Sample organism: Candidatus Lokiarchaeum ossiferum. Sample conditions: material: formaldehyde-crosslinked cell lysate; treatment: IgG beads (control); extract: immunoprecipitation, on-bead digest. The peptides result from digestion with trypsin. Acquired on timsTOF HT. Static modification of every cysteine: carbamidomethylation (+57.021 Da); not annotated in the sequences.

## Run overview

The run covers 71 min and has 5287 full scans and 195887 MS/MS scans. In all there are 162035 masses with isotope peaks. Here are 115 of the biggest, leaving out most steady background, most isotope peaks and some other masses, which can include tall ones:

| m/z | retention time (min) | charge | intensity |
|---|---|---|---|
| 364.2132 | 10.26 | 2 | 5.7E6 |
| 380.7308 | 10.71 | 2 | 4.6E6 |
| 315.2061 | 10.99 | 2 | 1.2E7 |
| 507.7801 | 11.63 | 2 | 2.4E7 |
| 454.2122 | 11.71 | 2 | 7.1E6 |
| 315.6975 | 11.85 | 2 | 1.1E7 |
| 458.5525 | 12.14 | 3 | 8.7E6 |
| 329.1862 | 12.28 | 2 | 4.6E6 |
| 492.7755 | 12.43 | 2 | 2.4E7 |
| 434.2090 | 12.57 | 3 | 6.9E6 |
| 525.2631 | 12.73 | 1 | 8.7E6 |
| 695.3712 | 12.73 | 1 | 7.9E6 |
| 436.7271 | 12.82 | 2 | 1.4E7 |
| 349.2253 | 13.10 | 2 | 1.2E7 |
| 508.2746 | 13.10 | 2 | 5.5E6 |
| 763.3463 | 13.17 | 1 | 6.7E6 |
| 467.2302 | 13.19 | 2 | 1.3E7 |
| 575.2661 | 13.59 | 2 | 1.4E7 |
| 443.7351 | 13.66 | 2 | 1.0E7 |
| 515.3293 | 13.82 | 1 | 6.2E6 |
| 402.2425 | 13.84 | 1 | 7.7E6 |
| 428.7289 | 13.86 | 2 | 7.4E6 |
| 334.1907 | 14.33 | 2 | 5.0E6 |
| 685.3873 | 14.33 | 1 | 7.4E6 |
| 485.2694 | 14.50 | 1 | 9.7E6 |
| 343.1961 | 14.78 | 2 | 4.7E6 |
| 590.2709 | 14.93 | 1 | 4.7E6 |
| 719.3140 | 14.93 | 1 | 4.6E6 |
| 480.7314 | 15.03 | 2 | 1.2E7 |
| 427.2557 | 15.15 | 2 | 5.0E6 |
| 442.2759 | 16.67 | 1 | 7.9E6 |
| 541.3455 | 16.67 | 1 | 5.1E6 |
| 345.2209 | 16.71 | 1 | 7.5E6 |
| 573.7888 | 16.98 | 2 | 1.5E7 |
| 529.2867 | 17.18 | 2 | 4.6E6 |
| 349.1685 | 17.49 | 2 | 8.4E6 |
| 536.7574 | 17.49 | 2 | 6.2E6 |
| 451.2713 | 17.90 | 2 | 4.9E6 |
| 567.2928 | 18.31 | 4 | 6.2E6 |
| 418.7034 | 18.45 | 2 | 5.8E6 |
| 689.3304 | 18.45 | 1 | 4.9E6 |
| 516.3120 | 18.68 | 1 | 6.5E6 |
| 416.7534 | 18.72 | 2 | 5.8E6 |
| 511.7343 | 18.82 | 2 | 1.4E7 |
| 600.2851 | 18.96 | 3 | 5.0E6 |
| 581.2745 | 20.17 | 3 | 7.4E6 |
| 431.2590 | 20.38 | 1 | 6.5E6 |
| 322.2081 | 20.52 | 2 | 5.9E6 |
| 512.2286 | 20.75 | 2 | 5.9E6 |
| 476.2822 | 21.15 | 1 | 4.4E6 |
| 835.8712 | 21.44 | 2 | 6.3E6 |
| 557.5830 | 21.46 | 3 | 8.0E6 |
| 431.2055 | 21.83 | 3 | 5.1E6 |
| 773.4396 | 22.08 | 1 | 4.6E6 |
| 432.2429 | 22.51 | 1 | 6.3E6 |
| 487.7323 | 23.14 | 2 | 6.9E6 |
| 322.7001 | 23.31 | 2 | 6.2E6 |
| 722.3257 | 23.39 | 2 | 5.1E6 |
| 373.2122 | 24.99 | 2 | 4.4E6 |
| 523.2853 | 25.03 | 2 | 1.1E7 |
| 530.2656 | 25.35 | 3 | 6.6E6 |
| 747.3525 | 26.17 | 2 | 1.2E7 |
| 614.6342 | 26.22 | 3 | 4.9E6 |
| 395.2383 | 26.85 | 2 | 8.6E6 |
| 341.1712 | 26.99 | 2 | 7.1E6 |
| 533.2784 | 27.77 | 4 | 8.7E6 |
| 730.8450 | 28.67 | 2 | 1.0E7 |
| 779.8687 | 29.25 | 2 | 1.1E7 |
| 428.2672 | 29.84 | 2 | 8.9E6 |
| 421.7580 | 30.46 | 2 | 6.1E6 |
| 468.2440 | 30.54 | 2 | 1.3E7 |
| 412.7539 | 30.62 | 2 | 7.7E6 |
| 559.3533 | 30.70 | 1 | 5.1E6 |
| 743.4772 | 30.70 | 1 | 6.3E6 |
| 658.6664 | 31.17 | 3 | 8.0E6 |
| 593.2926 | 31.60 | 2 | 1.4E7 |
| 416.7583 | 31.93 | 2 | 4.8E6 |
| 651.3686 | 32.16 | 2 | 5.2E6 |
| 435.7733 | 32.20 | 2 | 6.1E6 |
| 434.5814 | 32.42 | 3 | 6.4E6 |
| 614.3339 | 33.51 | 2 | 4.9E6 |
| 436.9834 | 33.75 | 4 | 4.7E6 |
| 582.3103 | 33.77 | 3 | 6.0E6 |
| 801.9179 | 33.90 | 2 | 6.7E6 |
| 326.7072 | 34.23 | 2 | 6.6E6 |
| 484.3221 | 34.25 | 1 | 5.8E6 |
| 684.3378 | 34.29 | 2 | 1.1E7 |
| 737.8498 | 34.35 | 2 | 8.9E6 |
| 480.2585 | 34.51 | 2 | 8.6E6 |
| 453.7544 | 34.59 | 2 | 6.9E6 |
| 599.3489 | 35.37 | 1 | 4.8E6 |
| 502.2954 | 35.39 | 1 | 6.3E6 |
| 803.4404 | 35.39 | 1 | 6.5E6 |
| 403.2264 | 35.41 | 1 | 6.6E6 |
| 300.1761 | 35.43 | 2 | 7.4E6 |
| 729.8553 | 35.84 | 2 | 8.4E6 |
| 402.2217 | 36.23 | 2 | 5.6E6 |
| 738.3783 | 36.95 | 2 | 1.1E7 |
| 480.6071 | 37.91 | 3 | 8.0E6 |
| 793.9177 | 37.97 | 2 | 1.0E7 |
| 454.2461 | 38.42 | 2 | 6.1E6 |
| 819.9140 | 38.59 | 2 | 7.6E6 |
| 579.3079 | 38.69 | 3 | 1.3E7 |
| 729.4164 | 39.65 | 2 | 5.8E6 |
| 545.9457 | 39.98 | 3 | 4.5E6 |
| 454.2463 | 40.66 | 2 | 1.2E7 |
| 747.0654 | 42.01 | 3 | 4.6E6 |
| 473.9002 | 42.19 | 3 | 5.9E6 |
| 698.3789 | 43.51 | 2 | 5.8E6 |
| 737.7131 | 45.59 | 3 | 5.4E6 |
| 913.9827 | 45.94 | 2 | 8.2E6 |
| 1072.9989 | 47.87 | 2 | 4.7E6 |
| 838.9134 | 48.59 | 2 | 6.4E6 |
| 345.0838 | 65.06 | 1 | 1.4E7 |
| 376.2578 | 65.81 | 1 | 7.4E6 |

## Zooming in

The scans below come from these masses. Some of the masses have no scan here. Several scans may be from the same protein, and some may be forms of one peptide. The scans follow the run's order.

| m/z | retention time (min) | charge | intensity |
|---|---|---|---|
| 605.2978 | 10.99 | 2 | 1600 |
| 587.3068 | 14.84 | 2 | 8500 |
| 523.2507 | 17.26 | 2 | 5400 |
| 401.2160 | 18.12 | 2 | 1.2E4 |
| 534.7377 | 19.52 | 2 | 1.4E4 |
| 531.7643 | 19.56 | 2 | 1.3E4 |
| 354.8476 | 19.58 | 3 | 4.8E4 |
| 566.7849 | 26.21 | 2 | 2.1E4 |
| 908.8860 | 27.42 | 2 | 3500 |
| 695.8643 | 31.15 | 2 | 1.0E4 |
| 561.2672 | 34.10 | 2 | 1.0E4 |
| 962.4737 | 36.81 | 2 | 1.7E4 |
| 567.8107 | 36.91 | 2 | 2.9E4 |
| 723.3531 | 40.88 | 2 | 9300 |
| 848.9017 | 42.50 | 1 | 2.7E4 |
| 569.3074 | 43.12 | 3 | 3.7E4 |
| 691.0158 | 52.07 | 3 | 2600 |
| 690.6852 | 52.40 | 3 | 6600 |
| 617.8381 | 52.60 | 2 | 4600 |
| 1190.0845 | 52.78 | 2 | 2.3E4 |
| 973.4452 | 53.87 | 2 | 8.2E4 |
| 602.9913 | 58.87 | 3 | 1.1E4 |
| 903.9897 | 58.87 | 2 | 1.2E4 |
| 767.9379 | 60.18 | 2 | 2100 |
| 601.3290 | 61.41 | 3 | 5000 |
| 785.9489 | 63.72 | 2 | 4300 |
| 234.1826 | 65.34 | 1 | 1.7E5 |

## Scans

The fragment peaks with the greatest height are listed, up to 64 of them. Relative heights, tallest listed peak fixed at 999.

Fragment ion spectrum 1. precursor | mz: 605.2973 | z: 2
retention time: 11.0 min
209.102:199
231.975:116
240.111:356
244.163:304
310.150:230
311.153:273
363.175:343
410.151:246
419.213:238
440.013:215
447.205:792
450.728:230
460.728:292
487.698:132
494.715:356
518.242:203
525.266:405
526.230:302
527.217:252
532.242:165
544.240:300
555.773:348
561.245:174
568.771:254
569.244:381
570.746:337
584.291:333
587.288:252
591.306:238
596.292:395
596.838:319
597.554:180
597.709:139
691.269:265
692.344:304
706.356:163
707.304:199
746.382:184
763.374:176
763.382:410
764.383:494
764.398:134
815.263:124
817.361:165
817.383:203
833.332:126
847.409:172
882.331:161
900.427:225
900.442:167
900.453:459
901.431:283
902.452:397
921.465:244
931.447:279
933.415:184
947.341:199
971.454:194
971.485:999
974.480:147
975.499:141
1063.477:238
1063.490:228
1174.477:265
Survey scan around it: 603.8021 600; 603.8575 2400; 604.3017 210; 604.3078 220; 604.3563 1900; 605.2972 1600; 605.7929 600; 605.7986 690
Explained peaks: 591.31 = y5, 692.34 = y6, 763.38 = y7, 900.44 = y8, 450.73 = y8 2+, 971.49 = y9, 310.15 = b3, 447.21 = b4, 518.24 = b5, 1063.48 = b10, 532.24 = b10 2+, 817.36 = b8-H2O, 419.21 = a4, 596.29 = prec-H2O 2+
Proposed peptide: THAHATESIDK 99%
Protein: RNA-binding protein (NEF87_002826, A0ABY6HSQ1)

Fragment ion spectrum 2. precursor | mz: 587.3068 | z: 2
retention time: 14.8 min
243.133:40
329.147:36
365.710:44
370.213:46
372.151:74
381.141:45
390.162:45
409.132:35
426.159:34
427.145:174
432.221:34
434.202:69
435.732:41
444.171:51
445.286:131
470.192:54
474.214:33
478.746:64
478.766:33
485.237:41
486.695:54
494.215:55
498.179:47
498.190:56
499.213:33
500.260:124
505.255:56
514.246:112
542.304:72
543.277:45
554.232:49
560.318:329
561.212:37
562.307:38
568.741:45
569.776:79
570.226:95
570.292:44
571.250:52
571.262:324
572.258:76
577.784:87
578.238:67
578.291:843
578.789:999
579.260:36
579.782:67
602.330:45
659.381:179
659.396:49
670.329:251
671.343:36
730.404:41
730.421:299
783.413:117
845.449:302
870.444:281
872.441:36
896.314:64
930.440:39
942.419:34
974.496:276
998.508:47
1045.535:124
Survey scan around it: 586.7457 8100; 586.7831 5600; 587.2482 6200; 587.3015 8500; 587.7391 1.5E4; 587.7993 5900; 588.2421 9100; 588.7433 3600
Explained peaks: 445.29 = y4, 560.32 = y5, 659.38 = y6, 730.42 = y7, 365.71 = y7 2+, 845.45 = y8, 974.50 = y9, 1045.54 = y10, 329.15 = b3, 444.17 = b4, 514.25 = b10 2+, 542.30 = y5-H2O, 478.75 = y9-H2O 2+, 426.16 = b4-H2O, 427.15 = b4-NH3, 498.18 = b5-NH3, 578.29 = prec-H2O 2+, 578.79 = prec-NH3 2+
Proposed peptide: QAEDAVDAARK 90%
Protein: Ketoisovalerate oxidoreductase subunit VorA (NEF87_002421, A0ABY6HRK0)

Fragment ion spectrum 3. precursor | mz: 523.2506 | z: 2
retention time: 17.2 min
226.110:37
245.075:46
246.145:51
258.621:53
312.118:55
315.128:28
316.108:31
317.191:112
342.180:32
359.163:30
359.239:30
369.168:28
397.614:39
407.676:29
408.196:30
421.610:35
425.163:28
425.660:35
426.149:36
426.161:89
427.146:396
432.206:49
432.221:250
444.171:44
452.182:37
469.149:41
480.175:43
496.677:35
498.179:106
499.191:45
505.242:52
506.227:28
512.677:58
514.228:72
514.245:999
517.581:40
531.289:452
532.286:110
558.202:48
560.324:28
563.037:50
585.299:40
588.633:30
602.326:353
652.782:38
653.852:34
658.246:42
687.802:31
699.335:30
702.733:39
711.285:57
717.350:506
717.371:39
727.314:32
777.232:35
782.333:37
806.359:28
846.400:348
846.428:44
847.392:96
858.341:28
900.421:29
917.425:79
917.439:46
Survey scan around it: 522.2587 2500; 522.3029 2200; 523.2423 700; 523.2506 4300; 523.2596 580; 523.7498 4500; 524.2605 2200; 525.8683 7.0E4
Against scan 2, this peptide measures about 128.11 Da lighter. Recurring here: scan 2's b4. Shifted by that mass: scan 2's y8 to 717.35 (y7 here), y9 to 846.40 (y8 here), y10 to 917.44 (y9 here).
Explained peaks: 317.19 = y3, 432.22 = y4, 531.29 = y5, 602.33 = y6, 717.35 = y7, 846.40 = y8, 917.44 = y9, 444.17 = b4, 585.30 = y6-NH3, 699.34 = y7-H2O, 900.42 = y9-NH3, 312.12 = b3-NH3, 426.16 = b4-H2O, 427.15 = b4-NH3, 498.18 = b5-NH3, 711.29 = b7-H2O, 782.33 = b8-H2O, 514.25 = prec-H2O 2+, 245.08 = ED internal
Proposed peptide: QAEDAVDAAR 99%
Protein: Ketoisovalerate oxidoreductase subunit VorA (NEF87_002421, A0ABY6HRK0)

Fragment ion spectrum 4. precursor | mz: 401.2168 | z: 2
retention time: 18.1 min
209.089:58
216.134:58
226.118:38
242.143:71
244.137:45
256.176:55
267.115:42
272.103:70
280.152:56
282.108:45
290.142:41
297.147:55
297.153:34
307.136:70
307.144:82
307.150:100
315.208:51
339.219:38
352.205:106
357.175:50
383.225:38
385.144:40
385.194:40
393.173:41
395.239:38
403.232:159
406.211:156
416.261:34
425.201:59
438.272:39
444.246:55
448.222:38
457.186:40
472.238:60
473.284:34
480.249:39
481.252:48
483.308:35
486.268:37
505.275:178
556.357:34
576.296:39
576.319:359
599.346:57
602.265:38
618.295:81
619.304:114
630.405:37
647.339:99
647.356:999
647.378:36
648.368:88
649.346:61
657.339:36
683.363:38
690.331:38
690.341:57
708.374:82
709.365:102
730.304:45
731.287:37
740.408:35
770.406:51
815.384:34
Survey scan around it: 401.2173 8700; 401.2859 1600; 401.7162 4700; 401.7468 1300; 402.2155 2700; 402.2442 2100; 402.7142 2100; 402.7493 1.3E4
Explained peaks: 307.14 = y2, 406.21 = y3, 505.28 = y4, 576.32 = y5, 647.36 = y6, 226.12 = b3, 297.15 = b4, 280.15 = y5-NH3 2+, 438.27 = PAAVV internal
Proposed peptide: GPAAVVCK 99%
Protein: 1-deoxy-D-xylulose-5-phosphate synthase (NEF87_004248, A0ABY6HWR4)

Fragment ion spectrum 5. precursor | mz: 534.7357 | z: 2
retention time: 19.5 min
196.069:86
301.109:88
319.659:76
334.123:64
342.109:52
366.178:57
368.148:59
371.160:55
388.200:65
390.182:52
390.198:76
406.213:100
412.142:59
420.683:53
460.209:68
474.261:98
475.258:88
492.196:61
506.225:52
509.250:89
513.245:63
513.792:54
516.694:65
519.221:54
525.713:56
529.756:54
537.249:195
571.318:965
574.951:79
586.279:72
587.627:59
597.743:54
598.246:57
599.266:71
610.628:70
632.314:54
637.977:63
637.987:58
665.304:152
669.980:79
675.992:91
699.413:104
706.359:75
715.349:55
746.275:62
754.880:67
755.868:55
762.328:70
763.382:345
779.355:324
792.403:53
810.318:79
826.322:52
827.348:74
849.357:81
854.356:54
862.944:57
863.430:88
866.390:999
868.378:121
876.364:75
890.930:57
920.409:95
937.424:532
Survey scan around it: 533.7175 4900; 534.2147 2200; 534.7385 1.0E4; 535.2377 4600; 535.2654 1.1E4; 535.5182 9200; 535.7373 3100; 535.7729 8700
Explained peaks: 406.21 = y3, 537.25 = y4, 665.30 = y5, 779.36 = y6, 390.18 = y6 2+, 866.39 = y7, 937.42 = y8, 388.20 = y3-H2O, 762.33 = y6-NH3, 849.36 = y7-NH3, 920.41 = y8-NH3, 460.21 = y8-H2O 2+
Proposed peptide: MASNQMQMK 99%
Protein: DZANK-type domain-containing protein (NEF87_000704, A0ABY6HPD2)

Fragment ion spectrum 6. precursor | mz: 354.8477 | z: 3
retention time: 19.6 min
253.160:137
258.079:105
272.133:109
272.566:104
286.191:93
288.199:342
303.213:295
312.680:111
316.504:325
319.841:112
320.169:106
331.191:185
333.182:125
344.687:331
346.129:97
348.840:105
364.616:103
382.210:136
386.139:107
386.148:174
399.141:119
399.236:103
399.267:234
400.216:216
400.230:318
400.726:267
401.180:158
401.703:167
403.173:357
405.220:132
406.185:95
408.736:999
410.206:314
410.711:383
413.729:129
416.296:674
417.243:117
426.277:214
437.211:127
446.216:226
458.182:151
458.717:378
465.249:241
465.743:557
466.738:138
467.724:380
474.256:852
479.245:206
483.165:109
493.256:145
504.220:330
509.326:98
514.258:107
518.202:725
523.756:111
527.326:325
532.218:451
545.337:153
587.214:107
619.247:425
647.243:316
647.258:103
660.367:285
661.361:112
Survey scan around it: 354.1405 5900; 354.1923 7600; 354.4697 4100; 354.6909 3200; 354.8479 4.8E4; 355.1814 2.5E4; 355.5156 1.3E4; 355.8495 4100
Explained peaks: 303.21 = y2, 416.30 = y3, 545.34 = y4, 660.37 = y5, 408.74 = y6 2+, 474.26 = y7 2+, 316.50 = y7 3+, 403.17 = b3, 518.20 = b4, 647.24 = b5, 458.72 = b7 2+, 399.27 = y3-NH3, 527.33 = y4-H2O, 465.25 = y7-H2O 2+, 465.74 = y7-NH3 2+, 386.15 = b3-NH3, 619.25 = a5, 272.13 = RD internal, 399.24 = ELR internal, 514.26 = RDEL internal, 532.22 = MRDE internal
Proposed peptide: DMRDELRK 99%
Protein: DZANK-type domain-containing protein (NEF87_000704, A0ABY6HPD2)

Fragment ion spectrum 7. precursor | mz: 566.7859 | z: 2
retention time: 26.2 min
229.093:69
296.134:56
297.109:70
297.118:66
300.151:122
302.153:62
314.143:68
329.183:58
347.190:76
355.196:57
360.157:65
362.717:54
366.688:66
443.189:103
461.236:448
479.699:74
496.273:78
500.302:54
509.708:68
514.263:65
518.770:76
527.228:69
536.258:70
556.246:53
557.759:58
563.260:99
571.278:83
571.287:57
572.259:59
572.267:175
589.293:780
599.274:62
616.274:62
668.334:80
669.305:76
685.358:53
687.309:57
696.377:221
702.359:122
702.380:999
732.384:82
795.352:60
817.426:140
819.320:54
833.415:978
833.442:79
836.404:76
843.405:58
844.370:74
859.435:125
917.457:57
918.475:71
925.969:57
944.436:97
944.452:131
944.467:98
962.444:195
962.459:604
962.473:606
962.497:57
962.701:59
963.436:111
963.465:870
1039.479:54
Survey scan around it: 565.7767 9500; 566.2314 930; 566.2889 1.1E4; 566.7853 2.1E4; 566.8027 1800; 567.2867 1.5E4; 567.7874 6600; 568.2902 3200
Explained peaks: 347.19 = y3, 461.24 = y4, 589.29 = y5, 702.38 = y6, 833.42 = y7, 962.46 = y8, 300.15 = b3, 329.18 = y3-H2O, 571.29 = y5-H2O, 572.27 = y5-NH3, 685.36 = y6-NH3, 944.45 = y8-H2O, 314.14 = QNA internal, 360.16 = VEM internal, 443.19 = QNAE internal
Proposed peptide: AVEMIQNAEK 99%
Protein: 1-deoxy-D-xylulose-5-phosphate synthase (NEF87_004248, A0ABY6HWR4)

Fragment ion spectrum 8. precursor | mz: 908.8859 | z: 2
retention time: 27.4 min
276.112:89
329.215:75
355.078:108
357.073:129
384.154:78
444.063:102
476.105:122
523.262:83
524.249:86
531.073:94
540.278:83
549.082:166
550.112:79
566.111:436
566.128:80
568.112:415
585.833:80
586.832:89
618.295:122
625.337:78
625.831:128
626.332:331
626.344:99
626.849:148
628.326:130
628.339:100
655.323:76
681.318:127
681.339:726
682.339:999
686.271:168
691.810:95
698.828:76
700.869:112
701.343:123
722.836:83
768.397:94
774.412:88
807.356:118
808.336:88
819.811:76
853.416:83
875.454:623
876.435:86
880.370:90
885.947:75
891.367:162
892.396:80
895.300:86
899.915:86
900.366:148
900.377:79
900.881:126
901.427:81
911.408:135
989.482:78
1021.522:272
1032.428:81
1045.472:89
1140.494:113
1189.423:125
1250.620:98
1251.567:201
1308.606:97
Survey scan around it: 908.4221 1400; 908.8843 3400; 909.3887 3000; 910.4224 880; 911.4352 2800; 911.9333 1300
Explained peaks: 628.34 = y5, 1032.43 = y8, 880.37 = y15 2+, 1189.42 = b11, 384.15 = b8-H2O 2+, 900.37 = prec-NH3 2+
Proposed peptide: GHGMSSEVCEDPENIR 60%
Protein: 1-deoxy-D-xylulose-5-phosphate synthase (NEF87_004248, A0ABY6HWR4), if the peptide is right

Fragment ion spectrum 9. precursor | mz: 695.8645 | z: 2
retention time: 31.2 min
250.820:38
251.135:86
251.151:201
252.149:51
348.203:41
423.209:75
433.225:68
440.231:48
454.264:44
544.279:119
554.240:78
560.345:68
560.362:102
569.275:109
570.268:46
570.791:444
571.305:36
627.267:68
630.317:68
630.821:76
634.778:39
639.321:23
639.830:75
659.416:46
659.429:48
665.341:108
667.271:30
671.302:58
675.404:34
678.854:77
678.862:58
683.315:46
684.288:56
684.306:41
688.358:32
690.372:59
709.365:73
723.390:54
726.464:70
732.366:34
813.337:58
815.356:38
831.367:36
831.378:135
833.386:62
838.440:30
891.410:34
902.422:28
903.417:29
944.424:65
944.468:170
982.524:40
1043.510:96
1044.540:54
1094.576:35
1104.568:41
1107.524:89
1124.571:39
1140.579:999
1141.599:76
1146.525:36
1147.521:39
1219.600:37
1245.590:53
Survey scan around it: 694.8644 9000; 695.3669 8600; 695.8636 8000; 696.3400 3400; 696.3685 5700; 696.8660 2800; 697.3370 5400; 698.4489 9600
Explained peaks: 440.23 = y4, 569.28 = y5, 684.31 = y6, 831.38 = y7, 944.47 = y8, 1043.51 = y9, 1140.58 = y10, 570.79 = y10 2+, 639.32 = y11 2+, 251.15 = b2, 348.20 = b3, 560.36 = b5, 423.21 = y4-NH3, 667.27 = y6-NH3, 630.32 = y11-H2O 2+, 630.82 = y11-NH3 2+
Proposed peptide: IHPVIFDEAGHR 99%
Protein: 1-deoxy-D-xylulose-5-phosphate synthase (NEF87_004248, A0ABY6HWR4)

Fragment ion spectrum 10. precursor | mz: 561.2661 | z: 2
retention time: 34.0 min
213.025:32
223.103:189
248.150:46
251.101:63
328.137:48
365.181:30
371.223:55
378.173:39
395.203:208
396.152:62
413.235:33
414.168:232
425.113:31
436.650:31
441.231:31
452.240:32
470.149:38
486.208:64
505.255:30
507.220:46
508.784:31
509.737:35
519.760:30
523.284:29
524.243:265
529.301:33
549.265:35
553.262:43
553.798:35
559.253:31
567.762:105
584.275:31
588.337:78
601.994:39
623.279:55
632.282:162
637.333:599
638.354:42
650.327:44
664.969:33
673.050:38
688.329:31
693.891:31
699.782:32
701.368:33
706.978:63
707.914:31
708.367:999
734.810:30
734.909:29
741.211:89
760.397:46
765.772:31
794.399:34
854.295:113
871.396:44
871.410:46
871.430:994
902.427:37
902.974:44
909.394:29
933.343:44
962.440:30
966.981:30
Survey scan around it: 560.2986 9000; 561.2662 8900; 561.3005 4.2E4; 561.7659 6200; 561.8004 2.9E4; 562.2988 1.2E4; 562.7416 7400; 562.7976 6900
Explained peaks: 395.20 = y3, 524.24 = y4, 637.33 = y5, 708.37 = y6, 871.43 = y7, 251.10 = b2, 414.17 = b3, 378.17 = y3-NH3, 507.22 = y4-NH3, 396.15 = b3-H2O, 223.10 = a2
Proposed peptide: SYYAIEGYR 99%
Protein: DZANK-type domain-containing protein (NEF87_000704, A0ABY6HPD2)

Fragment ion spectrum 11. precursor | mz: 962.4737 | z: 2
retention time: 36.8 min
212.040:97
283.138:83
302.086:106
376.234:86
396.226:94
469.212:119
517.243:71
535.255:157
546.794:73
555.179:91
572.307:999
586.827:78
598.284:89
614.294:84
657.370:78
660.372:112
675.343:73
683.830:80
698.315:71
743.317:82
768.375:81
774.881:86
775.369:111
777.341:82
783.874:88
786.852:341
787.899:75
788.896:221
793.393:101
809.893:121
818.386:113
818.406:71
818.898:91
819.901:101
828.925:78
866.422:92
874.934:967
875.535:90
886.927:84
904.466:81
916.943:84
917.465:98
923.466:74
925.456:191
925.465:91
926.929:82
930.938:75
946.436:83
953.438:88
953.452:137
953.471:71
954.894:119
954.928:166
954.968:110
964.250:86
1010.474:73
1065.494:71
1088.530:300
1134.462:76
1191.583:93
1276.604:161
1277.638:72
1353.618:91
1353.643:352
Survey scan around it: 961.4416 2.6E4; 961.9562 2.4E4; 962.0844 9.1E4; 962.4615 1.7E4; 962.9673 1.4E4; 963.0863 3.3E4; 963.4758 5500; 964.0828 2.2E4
Explained peaks: none
Proposed peptide: none found

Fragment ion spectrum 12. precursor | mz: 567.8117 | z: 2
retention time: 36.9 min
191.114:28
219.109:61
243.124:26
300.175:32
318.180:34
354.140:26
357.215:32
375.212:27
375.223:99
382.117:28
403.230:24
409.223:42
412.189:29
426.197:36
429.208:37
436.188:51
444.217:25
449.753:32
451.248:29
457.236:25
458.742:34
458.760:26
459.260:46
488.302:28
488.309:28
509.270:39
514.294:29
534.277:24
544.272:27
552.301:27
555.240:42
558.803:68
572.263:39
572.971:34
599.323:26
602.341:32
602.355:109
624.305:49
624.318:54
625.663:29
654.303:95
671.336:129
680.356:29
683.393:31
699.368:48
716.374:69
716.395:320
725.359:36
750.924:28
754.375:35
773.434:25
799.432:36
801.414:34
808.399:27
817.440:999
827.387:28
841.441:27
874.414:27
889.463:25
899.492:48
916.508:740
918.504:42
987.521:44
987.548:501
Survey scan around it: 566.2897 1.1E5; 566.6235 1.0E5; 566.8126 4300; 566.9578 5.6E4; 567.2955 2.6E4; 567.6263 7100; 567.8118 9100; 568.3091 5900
Explained peaks: 375.22 = y3, 488.31 = y4, 602.36 = y5, 716.40 = y6, 817.44 = y7, 409.22 = y7 2+, 916.51 = y8, 458.76 = y8 2+, 987.55 = y9, 219.11 = b2, 318.18 = b3, 357.22 = y3-H2O, 699.37 = y6-NH3, 799.43 = y7-H2O, 899.49 = y8-NH3, 449.75 = y8-H2O 2+, 300.18 = b3-H2O, 191.11 = a2, 558.80 = prec-H2O 2+, 429.21 = VTNN internal
Proposed peptide: FAVTNNLEVK 99%
Protein: 1-deoxy-D-xylulose-5-phosphate synthase (NEF87_004248, A0ABY6HWR4)

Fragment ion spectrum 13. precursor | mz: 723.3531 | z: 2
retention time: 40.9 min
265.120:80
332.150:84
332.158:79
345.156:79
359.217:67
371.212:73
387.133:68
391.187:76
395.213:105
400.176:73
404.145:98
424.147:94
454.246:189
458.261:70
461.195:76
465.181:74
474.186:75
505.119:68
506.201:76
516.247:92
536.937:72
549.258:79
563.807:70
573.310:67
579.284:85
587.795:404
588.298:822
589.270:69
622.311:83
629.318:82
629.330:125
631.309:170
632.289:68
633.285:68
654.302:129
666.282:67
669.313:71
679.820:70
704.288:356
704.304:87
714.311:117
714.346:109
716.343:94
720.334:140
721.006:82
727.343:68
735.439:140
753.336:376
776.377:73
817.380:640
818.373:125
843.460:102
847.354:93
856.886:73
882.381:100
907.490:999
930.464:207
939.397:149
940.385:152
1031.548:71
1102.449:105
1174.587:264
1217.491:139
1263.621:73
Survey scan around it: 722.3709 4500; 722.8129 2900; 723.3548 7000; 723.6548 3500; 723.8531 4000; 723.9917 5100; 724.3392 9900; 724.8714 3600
Explained peaks: 589.27 = y5, 704.30 = y6, 817.38 = y7, 930.46 = y8, 1174.59 = y10, 587.80 = y10 2+, 631.31 = y11 2+, 516.25 = b5, 629.33 = b6, 579.28 = y10-NH3 2+, 622.31 = y11-H2O 2+, 714.35 = prec-H2O 2+
Proposed peptide: SPSPFILDENGNR 99%
Protein: 1-deoxy-D-xylulose-5-phosphate synthase (NEF87_004248, A0ABY6HWR4)

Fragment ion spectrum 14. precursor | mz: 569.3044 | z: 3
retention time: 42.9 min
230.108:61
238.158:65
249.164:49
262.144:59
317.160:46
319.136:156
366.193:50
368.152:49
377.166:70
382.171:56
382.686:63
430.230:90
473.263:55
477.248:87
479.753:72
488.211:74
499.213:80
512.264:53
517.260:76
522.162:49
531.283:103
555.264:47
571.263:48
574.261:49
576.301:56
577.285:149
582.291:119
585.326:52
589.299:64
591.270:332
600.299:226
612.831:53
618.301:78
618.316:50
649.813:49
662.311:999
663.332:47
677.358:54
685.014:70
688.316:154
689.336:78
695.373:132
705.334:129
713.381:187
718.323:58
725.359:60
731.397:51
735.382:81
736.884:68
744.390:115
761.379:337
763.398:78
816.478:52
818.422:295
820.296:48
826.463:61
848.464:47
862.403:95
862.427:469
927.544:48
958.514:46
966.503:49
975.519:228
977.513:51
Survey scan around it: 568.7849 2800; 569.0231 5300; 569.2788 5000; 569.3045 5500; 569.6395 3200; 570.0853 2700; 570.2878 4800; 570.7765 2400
Explained peaks: 591.27 = y6, 662.31 = y7, 761.38 = y8, 862.43 = y9, 975.52 = y10, 430.23 = b4, 517.26 = b5, 618.32 = b6, 731.40 = b7, 479.75 = y10-NH3 2+, 744.39 = y15-H2O 2+, 600.30 = b6-H2O, 713.38 = b7-H2O, 826.46 = b8-H2O
Proposed peptide: SLQTSTILTVADNSGAK 99%
Protein: Large ribosomal subunit protein uL14 (rpl14, A0ABY6HUT2)

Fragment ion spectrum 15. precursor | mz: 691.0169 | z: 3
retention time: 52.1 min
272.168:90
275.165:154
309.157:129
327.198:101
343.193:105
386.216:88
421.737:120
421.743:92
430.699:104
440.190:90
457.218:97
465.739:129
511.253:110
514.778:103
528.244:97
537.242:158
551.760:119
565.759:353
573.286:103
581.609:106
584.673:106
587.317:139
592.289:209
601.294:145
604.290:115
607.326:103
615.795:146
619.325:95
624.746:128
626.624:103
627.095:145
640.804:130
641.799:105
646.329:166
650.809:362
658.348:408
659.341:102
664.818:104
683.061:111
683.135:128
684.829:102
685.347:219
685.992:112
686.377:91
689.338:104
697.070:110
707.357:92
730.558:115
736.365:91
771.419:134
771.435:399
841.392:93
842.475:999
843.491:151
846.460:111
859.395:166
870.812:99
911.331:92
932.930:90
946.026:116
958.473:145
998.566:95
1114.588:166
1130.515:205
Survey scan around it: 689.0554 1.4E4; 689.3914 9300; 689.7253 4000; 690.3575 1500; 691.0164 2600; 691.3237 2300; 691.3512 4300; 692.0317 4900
Explained peaks: 587.32 = y5, 658.35 = y6, 771.44 = y7, 386.22 = y7 2+, 842.48 = y8, 421.74 = y8 2+, 998.57 = y10, 859.40 = b7, 958.47 = b8, 537.24 = b9 2+, 1130.52 = b10, 565.76 = b10 2+, 650.81 = b12 2+, 707.36 = b13 2+, 841.39 = b7-H2O, 528.24 = b9-H2O 2+, 641.80 = b12-H2O 2+, 685.35 = prec-NH3 3+
Proposed peptide: LGHMWSFVN(+0.98)GVALANPTQK 90%
Protein: 1-deoxy-D-xylulose-5-phosphate synthase (NEF87_004248, A0ABY6HWR4)

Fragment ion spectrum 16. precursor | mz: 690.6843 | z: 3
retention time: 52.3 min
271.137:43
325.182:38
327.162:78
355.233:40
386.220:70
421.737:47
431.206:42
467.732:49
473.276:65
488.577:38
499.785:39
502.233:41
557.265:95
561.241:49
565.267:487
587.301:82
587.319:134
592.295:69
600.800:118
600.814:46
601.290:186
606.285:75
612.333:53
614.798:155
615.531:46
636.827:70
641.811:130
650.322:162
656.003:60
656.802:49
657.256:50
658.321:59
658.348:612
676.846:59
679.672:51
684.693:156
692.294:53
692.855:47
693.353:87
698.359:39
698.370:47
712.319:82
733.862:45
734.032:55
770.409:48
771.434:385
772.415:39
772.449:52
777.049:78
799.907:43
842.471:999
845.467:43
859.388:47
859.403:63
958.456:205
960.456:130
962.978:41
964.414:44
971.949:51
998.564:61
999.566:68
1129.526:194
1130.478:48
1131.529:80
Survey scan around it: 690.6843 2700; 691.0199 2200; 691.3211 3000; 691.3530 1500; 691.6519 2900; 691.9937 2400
Against scan 15, this peptide measures about 1.00 Da lighter. Shared peaks include that scan's b8, y5, y6, y7, y7 2+, y8, y8 2+ and y10. Moved by the same mass, divided by the ion's charge: scan 15's b10 to 1129.53, b10 2+ to 565.27, b12 2+ to 650.32.
Explained peaks: 473.28 = y4, 587.32 = y5, 658.35 = y6, 771.43 = y7, 386.22 = y7 2+, 842.47 = y8, 421.74 = y8 2+, 998.56 = y10, 499.79 = y10 2+, 712.32 = b6, 859.39 = b7, 958.46 = b8, 1129.53 = b10, 565.27 = b10 2+, 614.80 = b11 2+, 650.32 = b12 2+, 606.29 = b11-NH3 2+, 641.81 = b12-NH3 2+, 698.36 = b13-NH3 2+, 733.86 = b14-NH3 2+, 684.69 = prec-H2O 3+, 271.14 = VNG internal, 355.23 = VALA internal, 999.57 = y10 isotope
Proposed peptide: LGHMWSFVNGVALANPTQK 99%
Protein: 1-deoxy-D-xylulose-5-phosphate synthase (NEF87_004248, A0ABY6HWR4)

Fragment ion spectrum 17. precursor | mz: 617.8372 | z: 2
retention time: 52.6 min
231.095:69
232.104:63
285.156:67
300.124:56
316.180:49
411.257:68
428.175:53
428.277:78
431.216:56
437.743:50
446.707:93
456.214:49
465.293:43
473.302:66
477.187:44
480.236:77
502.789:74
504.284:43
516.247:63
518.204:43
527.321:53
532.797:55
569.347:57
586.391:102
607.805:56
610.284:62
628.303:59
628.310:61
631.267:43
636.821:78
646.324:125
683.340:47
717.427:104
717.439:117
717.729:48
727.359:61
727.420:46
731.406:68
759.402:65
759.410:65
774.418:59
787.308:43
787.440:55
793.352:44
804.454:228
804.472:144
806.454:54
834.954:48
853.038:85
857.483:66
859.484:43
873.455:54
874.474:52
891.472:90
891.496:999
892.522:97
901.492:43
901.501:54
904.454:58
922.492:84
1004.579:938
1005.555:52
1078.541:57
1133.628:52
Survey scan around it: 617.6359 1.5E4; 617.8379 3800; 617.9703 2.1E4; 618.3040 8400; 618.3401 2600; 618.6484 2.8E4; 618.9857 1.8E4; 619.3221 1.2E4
Explained peaks: 473.30 = y4, 586.39 = y5, 717.43 = y6, 804.47 = y7, 891.50 = y8, 1004.58 = y9, 502.79 = y9 2+, 1133.63 = y10, 231.10 = b2, 431.22 = b4, 787.44 = y7-NH3, 874.47 = y8-NH3, 437.74 = y8-NH3 2+, 631.27 = b6-H2O
Proposed peptide: TEISSMLNLVK 99%
Protein: HTH asnC-type domain-containing protein (NEF87_001995, A0ABY6HQL6)

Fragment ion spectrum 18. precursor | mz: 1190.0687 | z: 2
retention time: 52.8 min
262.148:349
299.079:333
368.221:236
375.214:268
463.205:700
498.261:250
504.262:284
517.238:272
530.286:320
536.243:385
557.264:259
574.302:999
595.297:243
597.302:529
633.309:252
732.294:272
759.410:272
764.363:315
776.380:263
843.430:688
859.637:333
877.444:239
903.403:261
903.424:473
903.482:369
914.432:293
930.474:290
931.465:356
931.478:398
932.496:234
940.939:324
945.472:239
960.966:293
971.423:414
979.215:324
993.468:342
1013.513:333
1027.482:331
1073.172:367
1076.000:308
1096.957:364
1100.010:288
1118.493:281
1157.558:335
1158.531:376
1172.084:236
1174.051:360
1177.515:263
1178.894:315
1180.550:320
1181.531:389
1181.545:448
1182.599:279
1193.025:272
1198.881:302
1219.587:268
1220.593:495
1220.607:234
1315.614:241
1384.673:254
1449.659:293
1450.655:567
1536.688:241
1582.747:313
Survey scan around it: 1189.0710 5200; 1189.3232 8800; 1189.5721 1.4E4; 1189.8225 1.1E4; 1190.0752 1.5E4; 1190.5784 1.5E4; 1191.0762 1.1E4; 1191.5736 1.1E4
Explained peaks: 463.21 = y3, 633.31 = y5, 764.36 = y6, 877.44 = y7, 1449.66 = y12, 1536.69 = y13, 903.42 = y16 2+, 574.30 = b6, 843.43 = b9, 930.47 = b10, 557.26 = b6-NH3, 1181.55 = prec-NH3 2+
Proposed peptide: AIAFGNPTASPVCTDIMAVCQR 90%
Protein: Ketoisovalerate oxidoreductase subunit VorA (NEF87_002421, A0ABY6HRK0)

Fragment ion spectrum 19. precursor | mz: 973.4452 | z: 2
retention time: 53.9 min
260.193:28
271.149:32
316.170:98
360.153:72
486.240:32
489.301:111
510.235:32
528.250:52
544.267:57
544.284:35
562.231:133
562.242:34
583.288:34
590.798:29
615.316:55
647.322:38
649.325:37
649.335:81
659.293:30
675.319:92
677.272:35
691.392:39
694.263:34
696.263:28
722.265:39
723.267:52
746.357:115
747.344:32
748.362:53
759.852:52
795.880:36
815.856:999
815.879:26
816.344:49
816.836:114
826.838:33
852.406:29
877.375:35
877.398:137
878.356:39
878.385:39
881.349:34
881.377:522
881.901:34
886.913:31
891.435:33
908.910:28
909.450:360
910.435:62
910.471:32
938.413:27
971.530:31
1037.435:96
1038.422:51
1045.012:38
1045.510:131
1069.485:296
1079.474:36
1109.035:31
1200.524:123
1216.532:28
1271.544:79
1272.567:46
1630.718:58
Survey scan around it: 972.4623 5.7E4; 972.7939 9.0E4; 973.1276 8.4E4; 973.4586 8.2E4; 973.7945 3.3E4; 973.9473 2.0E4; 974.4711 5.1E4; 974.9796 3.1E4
Explained peaks: 260.19 = y2, 489.30 = y5, 649.34 = y6, 909.45 = y8, 1069.49 = y9, 1200.52 = y10, 1630.72 = y14, 815.86 = y14 2+, 881.38 = y15 2+, 316.17 = b3, 528.25 = b5, 675.32 = b6, 746.36 = b7, 877.40 = b8, 1037.44 = b9, 891.44 = y8-H2O, 510.24 = b5-H2O, 647.32 = a6, 562.23 = PDFAM internal, 722.27 = PDFAMC internal
Proposed peptide: AIMPDFAMCPYCGTALK 99%
Protein: DZANK-type domain-containing protein (NEF87_000704, A0ABY6HPD2)

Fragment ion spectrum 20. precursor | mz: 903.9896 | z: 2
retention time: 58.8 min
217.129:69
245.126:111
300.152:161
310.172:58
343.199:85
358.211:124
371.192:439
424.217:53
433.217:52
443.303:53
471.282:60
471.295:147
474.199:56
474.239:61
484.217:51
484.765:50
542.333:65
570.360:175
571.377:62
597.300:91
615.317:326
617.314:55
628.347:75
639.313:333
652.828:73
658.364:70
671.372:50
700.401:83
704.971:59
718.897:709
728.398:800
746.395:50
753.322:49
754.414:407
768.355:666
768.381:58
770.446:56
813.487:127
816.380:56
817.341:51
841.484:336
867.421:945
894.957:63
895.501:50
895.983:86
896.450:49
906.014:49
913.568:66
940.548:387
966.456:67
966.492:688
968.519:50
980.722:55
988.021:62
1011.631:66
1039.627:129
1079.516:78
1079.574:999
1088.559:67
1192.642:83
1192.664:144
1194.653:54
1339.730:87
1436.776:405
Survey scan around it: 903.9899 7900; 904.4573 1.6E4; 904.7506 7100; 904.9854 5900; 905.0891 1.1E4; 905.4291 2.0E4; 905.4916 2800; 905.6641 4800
Explained peaks: 310.17 = y2, 424.22 = y3, 639.31 = y5, 768.36 = y6, 867.42 = y7, 966.49 = y8, 1079.57 = y9, 1192.66 = y10, 1339.73 = y11, 1436.78 = y12, 718.90 = y12 2+, 754.41 = y13 2+, 300.15 = b3, 371.19 = b4, 615.32 = b6, 728.40 = b7, 841.48 = b8, 940.55 = b9, 1039.63 = b10, 597.30 = b6-H2O, 343.20 = a4, 700.40 = a7, 813.49 = a8, 1011.63 = a10, 358.21 = PFI internal, 471.30 = PFIL internal
Proposed peptide: IGEAPFILVVESQNYK 99%
Protein: 1-deoxy-D-xylulose-5-phosphate synthase (NEF87_004248, A0ABY6HWR4)

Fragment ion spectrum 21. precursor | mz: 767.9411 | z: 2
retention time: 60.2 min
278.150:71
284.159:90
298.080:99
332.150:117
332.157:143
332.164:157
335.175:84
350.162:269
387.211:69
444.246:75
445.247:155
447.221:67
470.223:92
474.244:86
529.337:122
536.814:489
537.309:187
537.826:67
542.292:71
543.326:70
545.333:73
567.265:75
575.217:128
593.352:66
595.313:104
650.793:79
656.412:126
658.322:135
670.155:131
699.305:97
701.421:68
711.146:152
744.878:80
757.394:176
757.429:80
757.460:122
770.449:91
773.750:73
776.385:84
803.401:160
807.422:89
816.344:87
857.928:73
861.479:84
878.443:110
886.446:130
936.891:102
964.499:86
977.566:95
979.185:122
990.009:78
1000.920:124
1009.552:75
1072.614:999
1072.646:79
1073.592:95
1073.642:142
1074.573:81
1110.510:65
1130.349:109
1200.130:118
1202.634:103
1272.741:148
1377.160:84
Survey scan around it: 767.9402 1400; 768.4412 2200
Explained peaks: 543.33 = y5, 656.41 = y6, 757.46 = y7, 1072.61 = y10, 536.81 = y10 2+, 593.35 = y11 2+, 1272.74 = y12, 444.25 = y8-NH3 2+, 332.16 = b3-H2O, 445.25 = b4-H2O, 542.29 = b5-H2O
Proposed peptide: VYSIPAFTIPLASR 90%
Protein: DNA topoisomerase (ATP-hydrolyzing) (NEF87_004585, A0ABY6HXQ4)

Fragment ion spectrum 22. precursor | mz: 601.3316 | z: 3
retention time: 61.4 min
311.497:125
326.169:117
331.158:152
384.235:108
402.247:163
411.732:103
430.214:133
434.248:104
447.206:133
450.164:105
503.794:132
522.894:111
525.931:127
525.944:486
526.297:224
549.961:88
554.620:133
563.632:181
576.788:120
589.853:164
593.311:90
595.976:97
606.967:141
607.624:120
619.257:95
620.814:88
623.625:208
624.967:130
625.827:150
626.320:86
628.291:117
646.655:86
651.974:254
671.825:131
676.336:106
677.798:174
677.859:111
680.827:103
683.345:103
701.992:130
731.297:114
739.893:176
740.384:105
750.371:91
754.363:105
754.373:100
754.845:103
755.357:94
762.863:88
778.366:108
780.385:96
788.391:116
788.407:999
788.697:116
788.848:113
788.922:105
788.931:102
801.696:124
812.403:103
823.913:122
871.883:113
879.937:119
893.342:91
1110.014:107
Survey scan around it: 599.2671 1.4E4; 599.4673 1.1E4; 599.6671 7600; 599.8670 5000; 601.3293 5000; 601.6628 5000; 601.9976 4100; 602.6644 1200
Explained peaks: 626.32 = y6, 683.35 = y7, 754.37 = y8, 625.83 = y12 2+, 739.89 = y14 2+, 788.41 = y15 2+, 525.94 = y15 3+
Proposed peptide: ILPDIVFHLAGFSSASK 90%
Protein: GDP-mannose 4,6-dehydratase (NEF87_004320, A0ABY6HX93)

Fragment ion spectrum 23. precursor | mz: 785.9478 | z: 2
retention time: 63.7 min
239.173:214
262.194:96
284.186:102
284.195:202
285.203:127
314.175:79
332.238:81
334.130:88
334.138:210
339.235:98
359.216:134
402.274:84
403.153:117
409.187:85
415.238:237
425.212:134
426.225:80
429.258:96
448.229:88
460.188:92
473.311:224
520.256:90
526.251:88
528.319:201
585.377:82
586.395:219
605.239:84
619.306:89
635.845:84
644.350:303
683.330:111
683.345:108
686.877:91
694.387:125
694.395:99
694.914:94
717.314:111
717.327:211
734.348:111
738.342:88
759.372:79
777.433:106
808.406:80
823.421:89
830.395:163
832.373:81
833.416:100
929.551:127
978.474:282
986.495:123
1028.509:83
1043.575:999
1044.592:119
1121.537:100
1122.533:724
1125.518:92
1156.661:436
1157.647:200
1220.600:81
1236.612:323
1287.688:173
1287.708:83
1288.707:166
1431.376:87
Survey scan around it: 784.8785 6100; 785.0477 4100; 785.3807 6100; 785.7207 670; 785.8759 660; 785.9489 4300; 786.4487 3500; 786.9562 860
Explained peaks: 402.27 = y4, 473.31 = y5, 586.40 = y6, 1043.58 = y10, 1156.66 = y11, 1287.69 = y12, 644.35 = y12 2+, 284.20 = b3, 415.24 = b4, 528.32 = b5, 635.85 = y12-NH3 2+, 777.43 = prec-NH3 2+
Proposed peptide: IAVMLDDNIIAAALK 90%
Protein: DZANK-type domain-containing protein (NEF87_000704, A0ABY6HPD2)

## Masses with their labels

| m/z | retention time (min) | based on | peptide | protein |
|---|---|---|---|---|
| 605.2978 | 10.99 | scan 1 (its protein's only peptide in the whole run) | THAHATESIDK | RNA-binding protein (A0ABY6HSQ1) (rests on one peptide) |
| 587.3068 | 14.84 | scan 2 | QAEDAVDAARK | Ketoisovalerate oxidoreductase subunit VorA (A0ABY6HRK0) |
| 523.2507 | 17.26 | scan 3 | QAEDAVDAAR | Ketoisovalerate oxidoreductase subunit VorA (A0ABY6HRK0) |
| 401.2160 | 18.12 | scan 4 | GPAAVVCK | 1-deoxy-D-xylulose-5-phosphate synthase (A0ABY6HWR4) |
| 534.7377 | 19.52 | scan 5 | MASNQMQMK | DZANK-type domain-containing protein (A0ABY6HPD2) |
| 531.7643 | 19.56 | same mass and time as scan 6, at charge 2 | DMRDELRK | DZANK-type domain-containing protein (A0ABY6HPD2) |
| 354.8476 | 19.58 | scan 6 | DMRDELRK | DZANK-type domain-containing protein (A0ABY6HPD2) |
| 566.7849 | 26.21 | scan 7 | AVEMIQNAEK | 1-deoxy-D-xylulose-5-phosphate synthase (A0ABY6HWR4) |
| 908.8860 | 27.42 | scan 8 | GHGMSSEVCEDPENIR (uncertain) | 1-deoxy-D-xylulose-5-phosphate synthase (A0ABY6HWR4), if the peptide is right |
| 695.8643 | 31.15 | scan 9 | IHPVIFDEAGHR | 1-deoxy-D-xylulose-5-phosphate synthase (A0ABY6HWR4) |
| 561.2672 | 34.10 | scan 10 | SYYAIEGYR | DZANK-type domain-containing protein (A0ABY6HPD2) |
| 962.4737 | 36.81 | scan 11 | unassigned | - |
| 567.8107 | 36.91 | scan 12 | FAVTNNLEVK | 1-deoxy-D-xylulose-5-phosphate synthase (A0ABY6HWR4) |
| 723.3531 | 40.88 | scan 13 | SPSPFILDENGNR | 1-deoxy-D-xylulose-5-phosphate synthase (A0ABY6HWR4) |
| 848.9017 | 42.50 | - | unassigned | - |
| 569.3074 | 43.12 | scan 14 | SLQTSTILTVADNSGAK | rpl14 |
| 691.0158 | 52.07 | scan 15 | LGHMWSFVN(+0.98)GVALANPTQK | 1-deoxy-D-xylulose-5-phosphate synthase (A0ABY6HWR4) |
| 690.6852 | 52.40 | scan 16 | LGHMWSFVNGVALANPTQK | 1-deoxy-D-xylulose-5-phosphate synthase (A0ABY6HWR4) |
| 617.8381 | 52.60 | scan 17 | TEISSMLNLVK | HTH asnC-type domain-containing protein (A0ABY6HQL6) |
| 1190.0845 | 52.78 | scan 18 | AIAFGNPTASPVCTDIMAVCQR | Ketoisovalerate oxidoreductase subunit VorA (A0ABY6HRK0) |
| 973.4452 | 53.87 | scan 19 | AIMPDFAMCPYCGTALK | DZANK-type domain-containing protein (A0ABY6HPD2) |
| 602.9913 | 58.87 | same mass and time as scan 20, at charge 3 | IGEAPFILVVESQNYK | 1-deoxy-D-xylulose-5-phosphate synthase (A0ABY6HWR4) |
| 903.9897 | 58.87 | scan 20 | IGEAPFILVVESQNYK | 1-deoxy-D-xylulose-5-phosphate synthase (A0ABY6HWR4) |
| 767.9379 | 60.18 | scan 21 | VYSIPAFTIPLASR | DNA topoisomerase (ATP-hydrolyzing) (A0ABY6HXQ4) |
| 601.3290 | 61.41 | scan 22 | ILPDIVFHLAGFSSASK | GDP-mannose 4,6-dehydratase (A0ABY6HX93) |
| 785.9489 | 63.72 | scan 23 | IAVMLDDNIIAAALK | DZANK-type domain-containing protein (A0ABY6HPD2) |
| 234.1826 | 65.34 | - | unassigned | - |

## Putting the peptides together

- Scans 2, 3 and 18: 3 peptides of Ketoisovalerate oxidoreductase subunit VorA (NEF87_002421, A0ABY6HRK0). These scans cover residues 286-296 and 333-354 of its 430 residues.
- Scans 4, 7, 9, 12, 13, 15, 16 and 20: 7 peptides of 1-deoxy-D-xylulose-5-phosphate synthase (NEF87_004248, A0ABY6HWR4). These scans cover residues 84-95, 143-161, 182-191, 249-256, 293-302, 486-498 and 567-582 of its 655 residues. Scan 8 may belong here too.
- Scans 5, 6, 10, 19 and 23: 5 peptides of DZANK-type domain-containing protein (NEF87_000704, A0ABY6HPD2). These scans cover residues 41-55, 94-102, 110-118, 130-137 and 212-228 of its 252 residues.